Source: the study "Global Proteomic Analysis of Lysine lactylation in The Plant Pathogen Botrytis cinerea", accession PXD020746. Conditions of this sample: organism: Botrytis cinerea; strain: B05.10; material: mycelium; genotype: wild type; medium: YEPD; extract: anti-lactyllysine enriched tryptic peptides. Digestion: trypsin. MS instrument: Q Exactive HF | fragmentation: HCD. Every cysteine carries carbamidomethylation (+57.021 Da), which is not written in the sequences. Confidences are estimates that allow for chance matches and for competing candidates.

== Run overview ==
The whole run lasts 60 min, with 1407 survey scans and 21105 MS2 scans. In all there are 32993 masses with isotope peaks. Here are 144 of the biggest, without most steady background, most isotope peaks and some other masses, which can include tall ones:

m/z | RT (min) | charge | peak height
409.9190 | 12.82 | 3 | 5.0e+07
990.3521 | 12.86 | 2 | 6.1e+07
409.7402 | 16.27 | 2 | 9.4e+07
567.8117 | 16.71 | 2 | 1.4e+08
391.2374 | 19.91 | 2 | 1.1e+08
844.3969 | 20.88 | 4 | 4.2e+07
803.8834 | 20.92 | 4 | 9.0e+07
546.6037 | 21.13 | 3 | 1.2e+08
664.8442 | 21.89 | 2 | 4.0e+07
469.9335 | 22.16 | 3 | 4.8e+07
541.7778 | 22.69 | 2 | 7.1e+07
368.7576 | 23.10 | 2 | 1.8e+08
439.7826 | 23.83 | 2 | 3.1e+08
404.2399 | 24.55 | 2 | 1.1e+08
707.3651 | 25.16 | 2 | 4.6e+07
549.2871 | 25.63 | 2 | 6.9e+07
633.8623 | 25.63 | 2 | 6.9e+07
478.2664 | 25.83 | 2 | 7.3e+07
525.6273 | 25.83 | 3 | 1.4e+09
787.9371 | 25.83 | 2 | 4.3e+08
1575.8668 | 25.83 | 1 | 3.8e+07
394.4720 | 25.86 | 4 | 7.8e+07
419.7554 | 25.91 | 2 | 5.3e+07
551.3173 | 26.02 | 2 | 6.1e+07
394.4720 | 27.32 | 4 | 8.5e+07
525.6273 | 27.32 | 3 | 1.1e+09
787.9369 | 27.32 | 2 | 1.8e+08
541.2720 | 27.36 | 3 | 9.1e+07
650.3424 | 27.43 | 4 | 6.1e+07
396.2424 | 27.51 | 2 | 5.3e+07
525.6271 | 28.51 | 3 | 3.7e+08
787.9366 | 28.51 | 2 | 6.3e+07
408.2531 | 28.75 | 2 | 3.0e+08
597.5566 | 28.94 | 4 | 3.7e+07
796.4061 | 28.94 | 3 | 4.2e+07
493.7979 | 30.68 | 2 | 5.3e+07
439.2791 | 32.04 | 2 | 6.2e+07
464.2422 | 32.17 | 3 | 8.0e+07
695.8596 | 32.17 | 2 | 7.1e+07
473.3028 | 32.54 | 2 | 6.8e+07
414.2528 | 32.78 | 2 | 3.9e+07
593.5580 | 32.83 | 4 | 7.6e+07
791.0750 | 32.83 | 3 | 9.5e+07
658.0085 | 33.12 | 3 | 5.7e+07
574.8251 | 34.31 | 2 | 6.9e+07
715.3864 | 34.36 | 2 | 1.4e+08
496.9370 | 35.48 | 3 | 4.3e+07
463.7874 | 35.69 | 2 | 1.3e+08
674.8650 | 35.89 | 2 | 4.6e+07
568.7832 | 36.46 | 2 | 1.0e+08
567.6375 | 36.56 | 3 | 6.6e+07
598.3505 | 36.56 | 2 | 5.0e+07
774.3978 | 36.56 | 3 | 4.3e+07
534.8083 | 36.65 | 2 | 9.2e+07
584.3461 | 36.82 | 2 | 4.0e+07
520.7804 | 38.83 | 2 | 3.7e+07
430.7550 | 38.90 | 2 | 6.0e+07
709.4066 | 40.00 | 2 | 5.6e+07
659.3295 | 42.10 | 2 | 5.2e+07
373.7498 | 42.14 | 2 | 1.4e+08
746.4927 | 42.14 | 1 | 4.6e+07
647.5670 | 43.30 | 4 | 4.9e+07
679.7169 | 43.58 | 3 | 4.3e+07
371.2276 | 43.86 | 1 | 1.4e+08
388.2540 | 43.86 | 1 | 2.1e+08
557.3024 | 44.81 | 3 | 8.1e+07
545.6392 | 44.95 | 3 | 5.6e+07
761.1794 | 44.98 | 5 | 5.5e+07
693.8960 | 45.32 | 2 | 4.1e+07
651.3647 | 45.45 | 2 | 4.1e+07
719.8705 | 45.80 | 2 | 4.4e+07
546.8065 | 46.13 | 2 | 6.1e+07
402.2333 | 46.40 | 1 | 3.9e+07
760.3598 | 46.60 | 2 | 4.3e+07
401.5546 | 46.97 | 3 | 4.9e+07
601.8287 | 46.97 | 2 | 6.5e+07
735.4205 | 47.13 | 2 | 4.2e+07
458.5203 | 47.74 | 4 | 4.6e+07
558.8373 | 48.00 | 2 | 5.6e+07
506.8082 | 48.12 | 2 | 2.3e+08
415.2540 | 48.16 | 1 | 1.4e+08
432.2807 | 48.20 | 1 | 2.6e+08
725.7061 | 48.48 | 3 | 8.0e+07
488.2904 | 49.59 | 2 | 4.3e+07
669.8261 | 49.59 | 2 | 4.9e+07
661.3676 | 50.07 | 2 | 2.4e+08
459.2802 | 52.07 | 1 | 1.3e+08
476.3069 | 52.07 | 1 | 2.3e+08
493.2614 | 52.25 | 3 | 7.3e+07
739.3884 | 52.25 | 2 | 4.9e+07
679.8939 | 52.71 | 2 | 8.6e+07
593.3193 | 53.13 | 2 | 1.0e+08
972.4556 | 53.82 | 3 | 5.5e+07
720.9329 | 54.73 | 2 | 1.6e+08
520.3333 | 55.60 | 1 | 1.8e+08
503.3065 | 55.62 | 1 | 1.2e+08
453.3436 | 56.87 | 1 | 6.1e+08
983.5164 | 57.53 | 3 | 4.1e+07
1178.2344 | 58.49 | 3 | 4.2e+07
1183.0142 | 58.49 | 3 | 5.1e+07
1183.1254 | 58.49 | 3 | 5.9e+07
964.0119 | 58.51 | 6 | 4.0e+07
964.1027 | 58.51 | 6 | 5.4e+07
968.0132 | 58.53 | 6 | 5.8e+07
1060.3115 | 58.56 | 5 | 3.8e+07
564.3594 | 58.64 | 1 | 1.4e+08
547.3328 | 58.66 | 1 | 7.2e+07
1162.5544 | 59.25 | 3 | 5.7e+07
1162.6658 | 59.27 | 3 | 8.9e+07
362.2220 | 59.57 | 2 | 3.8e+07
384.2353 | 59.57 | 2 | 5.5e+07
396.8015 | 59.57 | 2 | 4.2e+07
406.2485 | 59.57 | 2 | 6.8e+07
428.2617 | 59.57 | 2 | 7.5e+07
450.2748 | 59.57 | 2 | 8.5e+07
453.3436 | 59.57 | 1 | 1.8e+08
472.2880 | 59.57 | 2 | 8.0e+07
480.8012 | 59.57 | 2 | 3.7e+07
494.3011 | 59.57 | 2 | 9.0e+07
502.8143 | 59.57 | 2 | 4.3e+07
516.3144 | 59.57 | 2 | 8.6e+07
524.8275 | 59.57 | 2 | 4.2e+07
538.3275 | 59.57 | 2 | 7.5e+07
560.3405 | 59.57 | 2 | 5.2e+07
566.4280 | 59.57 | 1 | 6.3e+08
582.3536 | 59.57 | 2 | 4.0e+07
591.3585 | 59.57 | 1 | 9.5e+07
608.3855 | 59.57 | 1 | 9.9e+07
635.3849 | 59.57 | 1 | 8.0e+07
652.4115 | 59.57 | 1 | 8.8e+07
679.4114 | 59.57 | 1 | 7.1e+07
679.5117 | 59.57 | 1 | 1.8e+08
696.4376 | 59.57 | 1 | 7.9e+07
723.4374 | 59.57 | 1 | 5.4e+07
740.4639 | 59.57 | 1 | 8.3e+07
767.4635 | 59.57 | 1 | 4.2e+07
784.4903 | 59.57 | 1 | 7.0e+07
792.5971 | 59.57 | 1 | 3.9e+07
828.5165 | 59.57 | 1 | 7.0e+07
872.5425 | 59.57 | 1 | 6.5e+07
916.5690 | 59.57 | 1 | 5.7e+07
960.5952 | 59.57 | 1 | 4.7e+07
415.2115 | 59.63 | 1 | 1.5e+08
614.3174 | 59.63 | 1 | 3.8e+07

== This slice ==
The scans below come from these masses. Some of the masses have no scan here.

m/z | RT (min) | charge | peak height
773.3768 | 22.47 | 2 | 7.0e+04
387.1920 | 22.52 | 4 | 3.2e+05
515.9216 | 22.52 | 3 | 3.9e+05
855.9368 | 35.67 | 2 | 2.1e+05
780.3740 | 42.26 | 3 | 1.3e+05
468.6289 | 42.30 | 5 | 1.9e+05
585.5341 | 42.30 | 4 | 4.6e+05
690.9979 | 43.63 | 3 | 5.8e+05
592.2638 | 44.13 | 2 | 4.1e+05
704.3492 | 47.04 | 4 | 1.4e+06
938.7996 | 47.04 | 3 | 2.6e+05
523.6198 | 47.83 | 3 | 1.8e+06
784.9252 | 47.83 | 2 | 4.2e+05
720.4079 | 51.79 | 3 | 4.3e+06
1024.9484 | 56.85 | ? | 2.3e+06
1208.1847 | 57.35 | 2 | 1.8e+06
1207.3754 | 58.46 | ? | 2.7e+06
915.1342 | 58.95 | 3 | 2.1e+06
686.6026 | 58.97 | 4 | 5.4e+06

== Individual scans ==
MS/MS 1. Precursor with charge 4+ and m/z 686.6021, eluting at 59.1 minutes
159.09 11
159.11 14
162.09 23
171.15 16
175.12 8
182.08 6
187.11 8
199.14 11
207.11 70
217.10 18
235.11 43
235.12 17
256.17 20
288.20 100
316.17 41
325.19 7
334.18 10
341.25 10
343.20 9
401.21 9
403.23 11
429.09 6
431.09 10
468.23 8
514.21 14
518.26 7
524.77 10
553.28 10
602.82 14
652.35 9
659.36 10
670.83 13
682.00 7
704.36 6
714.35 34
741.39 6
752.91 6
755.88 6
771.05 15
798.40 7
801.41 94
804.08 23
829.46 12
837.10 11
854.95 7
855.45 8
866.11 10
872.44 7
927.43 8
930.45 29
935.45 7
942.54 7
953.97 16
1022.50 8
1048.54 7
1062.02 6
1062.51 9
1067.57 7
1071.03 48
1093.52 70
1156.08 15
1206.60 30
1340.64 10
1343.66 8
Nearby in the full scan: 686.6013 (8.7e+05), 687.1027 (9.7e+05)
Peaks accounted for:
  175.12 y1
  288.20 y2
  403.23 y3
  518.26 y4
  704.36 y6
  801.41 y7
  401.21 y7++
  930.45 y8
  1093.52 y9
  1206.60 y10
  1343.66 y11
  872.44 y14++
  953.97 y15++
  1022.50 y16++
  682.00 y16+++
  1071.03 y17++
  714.35 y17+++
  1156.08 y19++
  771.05 y19+++
  804.08 y20+++
  837.10 y21+++
  866.11 y22+++
  235.11 b2
  334.18 b3
  1062.02 y17-H2O++
  1062.51 y17-NH3++
  217.10 b2-H2O
  316.17 b3-H2O
  207.11 a2
  159.11 int SV-CO
  171.15 int VV-CO
  187.11 int SV
  199.14 int VV
  235.12 int PH
  256.17 int VVG
  343.20 int SVVG
  514.21 int PSVDD
  798.40 int PHYTIW
  159.09 imm(W)
Assignment: FSVVGLPHYTIWHLYEPSVDDIR
Confidence: firm
Also possible: nothing close

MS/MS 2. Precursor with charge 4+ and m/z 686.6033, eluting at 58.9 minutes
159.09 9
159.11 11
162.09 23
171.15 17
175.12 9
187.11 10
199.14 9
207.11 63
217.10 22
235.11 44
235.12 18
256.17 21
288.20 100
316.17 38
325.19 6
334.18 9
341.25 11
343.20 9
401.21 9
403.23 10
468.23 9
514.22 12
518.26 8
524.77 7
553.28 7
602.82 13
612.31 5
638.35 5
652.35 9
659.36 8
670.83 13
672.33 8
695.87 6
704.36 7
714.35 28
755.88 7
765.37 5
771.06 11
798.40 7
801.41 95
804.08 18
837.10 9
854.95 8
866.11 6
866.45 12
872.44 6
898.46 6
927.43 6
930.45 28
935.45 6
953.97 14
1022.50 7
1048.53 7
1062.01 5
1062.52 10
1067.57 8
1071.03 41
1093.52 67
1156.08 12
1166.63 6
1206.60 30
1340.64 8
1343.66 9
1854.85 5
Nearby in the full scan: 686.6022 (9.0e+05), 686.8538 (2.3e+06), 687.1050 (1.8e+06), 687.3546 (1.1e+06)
Same precursor as scan 1 and at about the same time. Shared peaks include scan 1's y16++, y17++, y17+++, y19++, y19+++, y20+++, y21+++ and y22+++.
Peaks accounted for:
  175.12 y1
  288.20 y2
  403.23 y3
  518.26 y4
  704.36 y6
  801.41 y7
  401.21 y7++
  930.45 y8
  1093.52 y9
  1206.60 y10
  1343.66 y11
  672.33 y11++
  765.37 y12++
  872.44 y14++
  953.97 y15++
  1022.50 y16++
  1071.03 y17++
  714.35 y17+++
  1156.08 y19++
  771.06 y19+++
  804.08 y20+++
  837.10 y21+++
  866.11 y22+++
  235.11 b2
  334.18 b3
  1062.01 y17-H2O++
  1062.52 y17-NH3++
  217.10 b2-H2O
  316.17 b3-H2O
  898.46 b15-H2O++
  207.11 a2
  159.11 int SV-CO
  171.15 int VV-CO
  187.11 int SV
  199.14 int VV
  235.12 int PH
  256.17 int VVG
  343.20 int SVVG
  514.22 int PSVDD
  612.31 int PHYTI
  798.40 int PHYTIW
  159.09 imm(W)
  866.45 y22+++ 13C
Assignment: FSVVGLPHYTIWHLYEPSVDDIR
Confidence: firm
Also possible: nothing close

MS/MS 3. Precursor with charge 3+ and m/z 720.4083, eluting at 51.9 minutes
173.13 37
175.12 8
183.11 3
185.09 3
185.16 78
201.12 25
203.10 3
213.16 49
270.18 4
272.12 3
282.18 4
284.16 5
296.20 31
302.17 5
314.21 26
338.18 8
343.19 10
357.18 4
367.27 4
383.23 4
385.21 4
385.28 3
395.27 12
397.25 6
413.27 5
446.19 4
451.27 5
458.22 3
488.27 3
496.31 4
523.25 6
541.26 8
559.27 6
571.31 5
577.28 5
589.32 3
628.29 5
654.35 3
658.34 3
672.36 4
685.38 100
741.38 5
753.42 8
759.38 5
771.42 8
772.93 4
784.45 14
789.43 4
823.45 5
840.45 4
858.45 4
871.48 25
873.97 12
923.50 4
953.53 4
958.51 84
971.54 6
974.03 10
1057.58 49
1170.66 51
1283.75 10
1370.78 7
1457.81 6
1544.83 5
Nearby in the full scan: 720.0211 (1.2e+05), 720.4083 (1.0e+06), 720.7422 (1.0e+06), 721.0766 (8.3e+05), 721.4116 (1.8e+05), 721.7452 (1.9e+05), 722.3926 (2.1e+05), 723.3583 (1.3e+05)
Peaks accounted for:
  175.12 y1
  338.18 y2
  451.27 y3
  685.38 y5
  343.19 y5++
  784.45 y6
  871.48 y7
  958.51 y8
  1057.58 y9
  1170.66 y10
  1283.75 y11
  1370.78 y12
  1457.81 y13
  1544.83 y14
  772.93 y14++
  823.45 y15++
  873.97 y16++
  923.50 y17++
  974.03 y18++
  213.16 b2
  314.21 b3
  413.27 b4
  789.43 b8
  296.20 b3-H2O
  395.27 b4-H2O
  496.31 b5-H2O
  771.42 b8-H2O
  858.45 b9-H2O
  971.54 b10-H2O
  185.16 a2
  385.28 a4
  173.13 int VT-CO
  183.11 int VT-H2O
  185.09 int TT-H2O
  201.12 int VT
  203.10 int TT
  284.16 int SVP
  302.17 int TVT
Assignment: LVTVTTSSSILVSSVPHLYR
Confidence: firm
Also possible: nothing close

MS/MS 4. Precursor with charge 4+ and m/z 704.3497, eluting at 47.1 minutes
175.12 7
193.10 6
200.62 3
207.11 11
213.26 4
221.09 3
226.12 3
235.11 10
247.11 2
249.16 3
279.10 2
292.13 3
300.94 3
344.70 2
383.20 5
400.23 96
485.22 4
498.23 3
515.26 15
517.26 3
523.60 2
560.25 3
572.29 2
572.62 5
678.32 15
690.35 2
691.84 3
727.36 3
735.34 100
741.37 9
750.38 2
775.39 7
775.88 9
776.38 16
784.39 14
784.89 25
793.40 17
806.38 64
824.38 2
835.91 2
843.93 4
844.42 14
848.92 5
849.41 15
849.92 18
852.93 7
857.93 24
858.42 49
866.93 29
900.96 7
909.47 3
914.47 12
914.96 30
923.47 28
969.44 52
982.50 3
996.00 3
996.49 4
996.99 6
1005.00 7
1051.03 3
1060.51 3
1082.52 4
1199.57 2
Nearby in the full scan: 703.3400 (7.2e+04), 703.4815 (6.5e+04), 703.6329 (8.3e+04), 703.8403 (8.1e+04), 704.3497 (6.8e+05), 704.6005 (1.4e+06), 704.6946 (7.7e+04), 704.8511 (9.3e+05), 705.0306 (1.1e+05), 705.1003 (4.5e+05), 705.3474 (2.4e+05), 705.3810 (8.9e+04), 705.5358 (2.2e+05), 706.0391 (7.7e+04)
Peaks accounted for:
  175.12 y1
  400.23 y3
  200.62 y3++
  515.26 y4
  678.32 y5
  735.34 y6
  806.38 y7
  969.44 y8
  485.22 y8++
  1082.52 y9
  793.40 b15++
  866.93 b16++
  923.47 b17++
  1005.00 b18++
  383.20 y3-NH3
  498.23 y4-NH3
  849.92 y15-H2O++
  560.25 b5-H2O
  691.84 b13-NH3++
  741.37 b14-NH3++
  784.39 b15-H2O++
  784.89 b15-NH3++
  857.93 b16-H2O++
  858.42 b16-NH3++
  914.47 b17-H2O++
  914.96 b17-NH3++
  996.00 b18-H2O++
  996.49 b18-NH3++
  1060.51 b20-NH3++
  1199.57 b22-NH3++
  193.10 int GY-CO
  207.11 int SF-CO
  221.09 int GY
  226.12 int PQ
  235.11 int SF
  279.10 int YD
  292.13 int YAG
  996.99 b18-NH3++ 13C
Assignment: QGYTQHGGLRPFGVSFIYAGYDPQR
Confidence: good
Also possible: nothing close

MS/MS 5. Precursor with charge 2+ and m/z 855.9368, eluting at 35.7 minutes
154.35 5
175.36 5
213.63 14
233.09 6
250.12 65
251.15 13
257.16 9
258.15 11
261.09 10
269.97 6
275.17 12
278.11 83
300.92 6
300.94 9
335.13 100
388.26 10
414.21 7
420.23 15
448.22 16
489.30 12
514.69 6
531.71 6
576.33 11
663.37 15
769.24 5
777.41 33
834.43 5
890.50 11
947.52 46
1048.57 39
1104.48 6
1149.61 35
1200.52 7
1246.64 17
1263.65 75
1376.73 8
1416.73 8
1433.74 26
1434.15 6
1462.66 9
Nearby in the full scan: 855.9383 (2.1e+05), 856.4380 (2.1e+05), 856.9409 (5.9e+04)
Peaks accounted for:
  275.17 y2
  388.26 y3
  489.30 y4
  576.33 y5
  663.37 y6
  777.41 y7
  890.50 y8
  947.52 y9
  1048.57 y10
  1149.61 y11
  1263.65 y12
  1376.73 y13
  1433.74 y14
  278.11 b2
  335.13 b3
  448.22 b4
  257.16 y2-H2O
  258.15 y2-NH3
  1246.64 y12-NH3
  1416.73 y14-NH3
  261.09 b2-NH3
  250.12 a2
  420.23 a4
Assignment: NYGINTTGLNSSTIQK
Confidence: firm
Also possible: nothing close

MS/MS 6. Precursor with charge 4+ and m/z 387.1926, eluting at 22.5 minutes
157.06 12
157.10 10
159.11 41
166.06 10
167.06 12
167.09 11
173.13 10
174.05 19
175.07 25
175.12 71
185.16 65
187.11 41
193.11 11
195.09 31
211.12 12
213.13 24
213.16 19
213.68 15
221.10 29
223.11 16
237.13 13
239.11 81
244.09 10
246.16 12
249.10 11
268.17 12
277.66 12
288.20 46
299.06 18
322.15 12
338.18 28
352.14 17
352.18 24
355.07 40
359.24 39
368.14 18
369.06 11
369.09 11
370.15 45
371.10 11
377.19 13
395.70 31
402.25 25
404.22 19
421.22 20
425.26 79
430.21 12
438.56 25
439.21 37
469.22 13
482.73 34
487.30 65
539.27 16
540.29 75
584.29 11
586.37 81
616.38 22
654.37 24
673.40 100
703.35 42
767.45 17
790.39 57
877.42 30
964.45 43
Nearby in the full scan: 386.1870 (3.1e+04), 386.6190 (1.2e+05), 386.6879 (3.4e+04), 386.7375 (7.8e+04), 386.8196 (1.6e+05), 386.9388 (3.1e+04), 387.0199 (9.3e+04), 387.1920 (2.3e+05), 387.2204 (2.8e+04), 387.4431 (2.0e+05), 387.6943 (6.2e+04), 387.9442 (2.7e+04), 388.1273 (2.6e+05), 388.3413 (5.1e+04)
Peaks accounted for:
  175.12 y1
  288.20 y2
  425.26 y3
  213.13 y3++
  540.29 y4
  703.35 y5
  352.18 y5++
  790.39 y6
  395.70 y6++
  877.42 y7
  439.21 y7++
  964.45 y8
  482.73 y8++
  322.15 y8+++
  539.27 y9++
  438.56 y11+++
  370.15 b3
  469.22 b4
  430.21 y7-H2O++
  352.14 b3-H2O
  338.18 int THV
Assignment: MTHVLSSSYDHLR
Confidence: firm
Also possible: nothing close

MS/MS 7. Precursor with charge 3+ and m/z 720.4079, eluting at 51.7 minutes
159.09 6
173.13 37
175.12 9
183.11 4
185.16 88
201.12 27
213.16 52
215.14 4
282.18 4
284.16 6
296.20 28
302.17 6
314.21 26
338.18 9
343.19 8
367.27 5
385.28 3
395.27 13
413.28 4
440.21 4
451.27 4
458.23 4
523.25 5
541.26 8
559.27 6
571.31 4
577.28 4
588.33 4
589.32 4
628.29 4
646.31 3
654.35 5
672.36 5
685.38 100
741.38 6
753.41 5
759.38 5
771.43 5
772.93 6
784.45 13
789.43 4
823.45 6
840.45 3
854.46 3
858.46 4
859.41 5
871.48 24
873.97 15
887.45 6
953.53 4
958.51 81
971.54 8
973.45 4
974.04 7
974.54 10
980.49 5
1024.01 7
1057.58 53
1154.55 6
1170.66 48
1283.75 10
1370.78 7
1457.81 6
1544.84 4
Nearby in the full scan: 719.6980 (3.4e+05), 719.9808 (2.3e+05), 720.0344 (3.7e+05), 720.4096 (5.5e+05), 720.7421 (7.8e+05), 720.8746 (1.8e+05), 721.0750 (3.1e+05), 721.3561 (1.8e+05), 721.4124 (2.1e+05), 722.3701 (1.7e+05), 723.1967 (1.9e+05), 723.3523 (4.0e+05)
The same precursor as scan 3 and at about the same time. Shared peaks include scan 3's y10, y11, y12, y13, y14, y14++, y15++ and y16++.
Peaks accounted for:
  175.12 y1
  338.18 y2
  451.27 y3
  588.33 y4
  685.38 y5
  343.19 y5++
  784.45 y6
  871.48 y7
  958.51 y8
  1057.58 y9
  1170.66 y10
  1283.75 y11
  1370.78 y12
  1457.81 y13
  1544.84 y14
  772.93 y14++
  823.45 y15++
  873.97 y16++
  213.16 b2
  314.21 b3
  413.28 b4
  789.43 b8
  296.20 b3-H2O
  395.27 b4-H2O
  771.43 b8-H2O
  858.46 b9-H2O
  971.54 b10-H2O
  185.16 a2
  385.28 a4
  173.13 int VT-CO
  183.11 int VT-H2O
  201.12 int VT
  284.16 int SVP
  302.17 int TVT
Assignment: LVTVTTSSSILVSSVPHLYR
Confidence: firm
Also possible: nothing close

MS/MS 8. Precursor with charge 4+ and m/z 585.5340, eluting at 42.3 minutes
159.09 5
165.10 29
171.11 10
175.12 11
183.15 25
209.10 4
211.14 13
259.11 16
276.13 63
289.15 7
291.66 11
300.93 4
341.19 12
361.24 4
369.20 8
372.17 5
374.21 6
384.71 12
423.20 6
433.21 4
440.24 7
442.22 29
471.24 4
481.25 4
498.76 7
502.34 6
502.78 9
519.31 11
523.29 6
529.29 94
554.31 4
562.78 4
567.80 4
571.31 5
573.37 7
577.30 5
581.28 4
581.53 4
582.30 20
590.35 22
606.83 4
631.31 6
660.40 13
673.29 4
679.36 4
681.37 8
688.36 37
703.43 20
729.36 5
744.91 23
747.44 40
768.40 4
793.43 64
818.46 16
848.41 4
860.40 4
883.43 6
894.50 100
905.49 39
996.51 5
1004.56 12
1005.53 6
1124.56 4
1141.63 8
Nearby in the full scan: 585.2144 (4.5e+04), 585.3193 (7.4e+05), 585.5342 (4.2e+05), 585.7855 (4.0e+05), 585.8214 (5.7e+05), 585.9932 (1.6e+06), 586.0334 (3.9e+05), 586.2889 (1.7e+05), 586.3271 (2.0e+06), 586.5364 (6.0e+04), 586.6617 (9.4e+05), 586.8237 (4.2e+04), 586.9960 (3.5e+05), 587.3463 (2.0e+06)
Peaks accounted for:
  175.12 y1
  369.20 y3
  440.24 y4
  577.30 y5
  289.15 y5++
  848.41 y8
  481.25 y9++
  1124.56 y10
  562.78 y10++
  631.31 y11++
  729.36 b6
  860.40 b7
  581.28 p-NH3++++
  159.09 imm(W)
  581.53 p-NH3++++ 13C
Assignment: KAEWDVMFAHYLGVDHAGHR
Confidence: good
Also possible: nothing close

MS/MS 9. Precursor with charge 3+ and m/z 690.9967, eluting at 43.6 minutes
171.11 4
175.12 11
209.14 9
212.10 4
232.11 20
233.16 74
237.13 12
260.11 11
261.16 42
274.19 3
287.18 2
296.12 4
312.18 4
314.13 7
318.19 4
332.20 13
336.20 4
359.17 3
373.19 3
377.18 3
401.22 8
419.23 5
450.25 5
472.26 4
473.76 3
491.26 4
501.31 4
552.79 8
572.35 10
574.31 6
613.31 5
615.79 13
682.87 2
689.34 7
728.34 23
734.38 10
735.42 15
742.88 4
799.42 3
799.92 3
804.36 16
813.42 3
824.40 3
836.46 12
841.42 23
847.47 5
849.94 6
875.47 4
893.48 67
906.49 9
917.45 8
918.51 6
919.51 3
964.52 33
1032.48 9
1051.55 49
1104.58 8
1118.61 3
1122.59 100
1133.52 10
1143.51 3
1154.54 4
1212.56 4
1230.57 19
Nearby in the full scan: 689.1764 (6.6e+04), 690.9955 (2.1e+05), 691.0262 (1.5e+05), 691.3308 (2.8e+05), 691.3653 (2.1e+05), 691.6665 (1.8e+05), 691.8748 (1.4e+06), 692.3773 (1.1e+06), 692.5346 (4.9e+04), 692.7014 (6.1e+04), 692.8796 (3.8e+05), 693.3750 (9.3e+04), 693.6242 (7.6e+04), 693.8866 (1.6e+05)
Peaks accounted for:
  175.12 y1
  312.18 y2
  574.31 y4
  689.34 y5
  804.36 y6
  917.45 y7
  1032.48 y8
  1133.52 y9
  1230.57 y10
  615.79 y10++
  237.13 b2
  336.20 b3
  450.25 b4
  613.31 b5
  728.34 b6
  841.42 b7
  1154.54 b10
  1212.56 y10-H2O
  318.19 b3-H2O
  824.40 b7-NH3
  209.14 a2
  813.42 a7
  296.12 int PTD-H2O
  314.13 int PTD
  377.18 int VNY
Assignment: HVVNYDLPTDIDDYVHR
Confidence: good
Also possible: nothing close
Looks chimeric with: FIASAGTYANLVR (2+), giving b2 261.16, y2 274.19, b3 332.20, b4 419.23, y4 501.31, y5 572.35, y6 735.42, y7 836.46, y8 893.48, y9 964.52, y10 1051.55, y11 1122.59

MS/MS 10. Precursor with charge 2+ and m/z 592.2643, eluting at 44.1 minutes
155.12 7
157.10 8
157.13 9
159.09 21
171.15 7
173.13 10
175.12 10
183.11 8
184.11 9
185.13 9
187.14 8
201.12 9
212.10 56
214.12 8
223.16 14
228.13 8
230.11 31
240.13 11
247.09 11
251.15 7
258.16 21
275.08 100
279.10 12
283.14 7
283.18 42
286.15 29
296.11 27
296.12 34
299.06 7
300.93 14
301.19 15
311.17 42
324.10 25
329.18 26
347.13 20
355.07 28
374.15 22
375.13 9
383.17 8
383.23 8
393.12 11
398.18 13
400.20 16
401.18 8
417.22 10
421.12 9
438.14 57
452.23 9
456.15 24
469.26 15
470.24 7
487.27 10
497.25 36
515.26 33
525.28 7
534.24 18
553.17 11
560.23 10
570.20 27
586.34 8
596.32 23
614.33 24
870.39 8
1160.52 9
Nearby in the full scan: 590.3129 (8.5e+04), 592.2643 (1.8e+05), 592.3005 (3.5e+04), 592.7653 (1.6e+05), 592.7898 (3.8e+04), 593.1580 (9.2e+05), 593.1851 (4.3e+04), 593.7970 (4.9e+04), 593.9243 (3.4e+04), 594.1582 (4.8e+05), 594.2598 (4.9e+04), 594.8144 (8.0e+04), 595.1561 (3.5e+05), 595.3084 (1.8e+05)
Peaks accounted for:
  296.12 y2
  456.15 y3
  570.20 y4
  230.11 b3
  329.18 b4
  515.26 b5
  614.33 b6
  279.10 y2-NH3
  438.14 y3-H2O
  553.17 y4-NH3
  212.10 b3-H2O
  311.17 b4-H2O
  497.25 b5-H2O
  596.32 b6-H2O
  870.39 b8-H2O
  301.19 a4
  487.27 a5
  586.34 a6
  374.15 int VNC
  400.20 int WVN
  560.23 int WVNC
  159.09 imm(W)
Assignment: AGTVWVNCYN
Confidence: firm
Also possible: nothing close

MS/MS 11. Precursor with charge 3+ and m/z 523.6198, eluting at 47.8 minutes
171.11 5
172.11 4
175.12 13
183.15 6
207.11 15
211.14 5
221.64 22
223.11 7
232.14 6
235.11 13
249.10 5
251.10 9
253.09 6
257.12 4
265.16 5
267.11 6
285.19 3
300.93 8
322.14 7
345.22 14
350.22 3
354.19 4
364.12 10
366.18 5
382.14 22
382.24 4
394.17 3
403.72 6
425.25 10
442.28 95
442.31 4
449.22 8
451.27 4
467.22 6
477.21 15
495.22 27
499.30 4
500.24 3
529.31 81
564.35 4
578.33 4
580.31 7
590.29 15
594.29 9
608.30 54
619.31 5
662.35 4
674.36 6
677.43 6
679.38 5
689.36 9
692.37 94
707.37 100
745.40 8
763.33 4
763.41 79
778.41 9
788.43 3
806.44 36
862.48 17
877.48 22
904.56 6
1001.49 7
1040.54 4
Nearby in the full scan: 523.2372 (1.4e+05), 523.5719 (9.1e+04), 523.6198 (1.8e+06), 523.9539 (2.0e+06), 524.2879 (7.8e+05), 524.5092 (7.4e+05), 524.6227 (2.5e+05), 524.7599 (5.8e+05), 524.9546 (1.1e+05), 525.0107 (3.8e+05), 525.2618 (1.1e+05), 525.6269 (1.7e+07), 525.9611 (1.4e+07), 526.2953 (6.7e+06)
Peaks accounted for:
  175.12 y1
  232.14 y2
  345.22 y3
  442.28 y4
  221.64 y4++
  529.31 y5
  265.16 y5++
  692.37 y6
  763.41 y7
  862.48 y8
  267.11 b2
  382.14 b3
  495.22 b4
  608.30 b5
  707.37 b6
  354.19 b6++
  806.44 b7
  403.72 b7++
  877.48 b8
  1040.54 b9
  425.25 y4-NH3
  674.36 y6-H2O
  745.40 y7-H2O
  249.10 b2-H2O
  364.12 b3-H2O
  477.21 b4-H2O
  590.29 b5-H2O
  689.36 b6-H2O
  788.43 b7-H2O
  467.22 a4
  580.31 a5
  679.38 a6
  171.11 int VA
  183.15 int PL-CO
  207.11 int AY-CO
  211.14 int PL
  223.11 int YS-CO
  235.11 int AY
  251.10 int YS
  253.09 int HD
  322.14 int AYS
  366.18 int HDI
Assignment: EHDILVVAYSPLGR
Confidence: firm
Also possible: nothing close
Looks chimeric with: AAGGIIIYLR (2+), giving b4 257.12, y3 451.27, y4 564.35, y5 677.43, y8 904.56

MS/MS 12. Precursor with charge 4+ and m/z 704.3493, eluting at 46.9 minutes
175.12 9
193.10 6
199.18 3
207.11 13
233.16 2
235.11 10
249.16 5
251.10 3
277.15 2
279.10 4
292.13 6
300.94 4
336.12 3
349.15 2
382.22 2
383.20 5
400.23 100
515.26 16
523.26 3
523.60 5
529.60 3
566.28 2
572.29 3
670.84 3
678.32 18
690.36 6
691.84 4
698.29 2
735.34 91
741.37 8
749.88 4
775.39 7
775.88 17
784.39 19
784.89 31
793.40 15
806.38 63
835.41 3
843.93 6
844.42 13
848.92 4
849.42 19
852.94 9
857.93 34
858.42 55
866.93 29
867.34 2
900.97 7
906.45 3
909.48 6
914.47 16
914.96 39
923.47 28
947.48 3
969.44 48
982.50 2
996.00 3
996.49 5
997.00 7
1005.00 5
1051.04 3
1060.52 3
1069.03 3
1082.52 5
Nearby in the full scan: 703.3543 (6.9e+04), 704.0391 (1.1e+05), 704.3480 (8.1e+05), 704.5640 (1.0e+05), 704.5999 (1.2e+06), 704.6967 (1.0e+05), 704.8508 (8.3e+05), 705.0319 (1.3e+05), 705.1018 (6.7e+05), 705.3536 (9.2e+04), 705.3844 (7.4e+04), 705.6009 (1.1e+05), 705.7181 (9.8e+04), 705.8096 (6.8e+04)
Same precursor as scan 4 and at about the same time. The peaks in common include scan 4's y1, y3, y4, y5, y6, y7, y8 and y9.
Peaks accounted for:
  175.12 y1
  400.23 y3
  515.26 y4
  678.32 y5
  735.34 y6
  806.38 y7
  969.44 y8
  1082.52 y9
  349.15 b3
  749.88 b14++
  793.40 b15++
  866.93 b16++
  923.47 b17++
  1005.00 b18++
  1069.03 b20++
  382.22 y3-H2O
  383.20 y3-NH3
  698.29 b6-NH3
  691.84 b13-NH3++
  741.37 b14-NH3++
  784.39 b15-H2O++
  784.89 b15-NH3++
  857.93 b16-H2O++
  858.42 b16-NH3++
  914.47 b17-H2O++
  914.96 b17-NH3++
  996.00 b18-H2O++
  996.49 b18-NH3++
  1060.52 b20-NH3++
  207.11 int SF-CO
  235.11 int SF
  249.16 int IY-CO
  251.10 int YD-CO
  277.15 int IY
  279.10 int YD
  292.13 int YAG
  336.12 int GYD
  997.00 b18-NH3++ 13C
Assignment: QGYTQHGGLRPFGVSFIYAGYDPQR
Confidence: good
Also possible: nothing close

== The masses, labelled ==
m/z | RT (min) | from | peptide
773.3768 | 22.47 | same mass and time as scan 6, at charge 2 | MTHVLSSSYDHLR
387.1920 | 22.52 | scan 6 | MTHVLSSSYDHLR
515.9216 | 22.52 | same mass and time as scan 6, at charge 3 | MTHVLSSSYDHLR
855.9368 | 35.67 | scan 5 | NYGINTTGLNSSTIQK
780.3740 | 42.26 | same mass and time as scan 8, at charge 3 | KAEWDVMFAHYLGVDHAGHR
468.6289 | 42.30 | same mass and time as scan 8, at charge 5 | KAEWDVMFAHYLGVDHAGHR
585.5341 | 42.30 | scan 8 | KAEWDVMFAHYLGVDHAGHR
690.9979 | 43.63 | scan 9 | HVVNYDLPTDIDDYVHR
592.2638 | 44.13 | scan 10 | AGTVWVNCYN
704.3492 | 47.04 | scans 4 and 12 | QGYTQHGGLRPFGVSFIYAGYDPQR
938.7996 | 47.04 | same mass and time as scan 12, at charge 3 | QGYTQHGGLRPFGVSFIYAGYDPQR
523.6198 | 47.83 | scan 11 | EHDILVVAYSPLGR
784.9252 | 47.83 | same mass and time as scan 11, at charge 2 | EHDILVVAYSPLGR
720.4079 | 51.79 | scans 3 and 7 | LVTVTTSSSILVSSVPHLYR
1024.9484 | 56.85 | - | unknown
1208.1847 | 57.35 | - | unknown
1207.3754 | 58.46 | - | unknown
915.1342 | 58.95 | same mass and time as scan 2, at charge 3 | FSVVGLPHYTIWHLYEPSVDDIR
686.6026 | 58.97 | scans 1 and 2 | FSVVGLPHYTIWHLYEPSVDDIR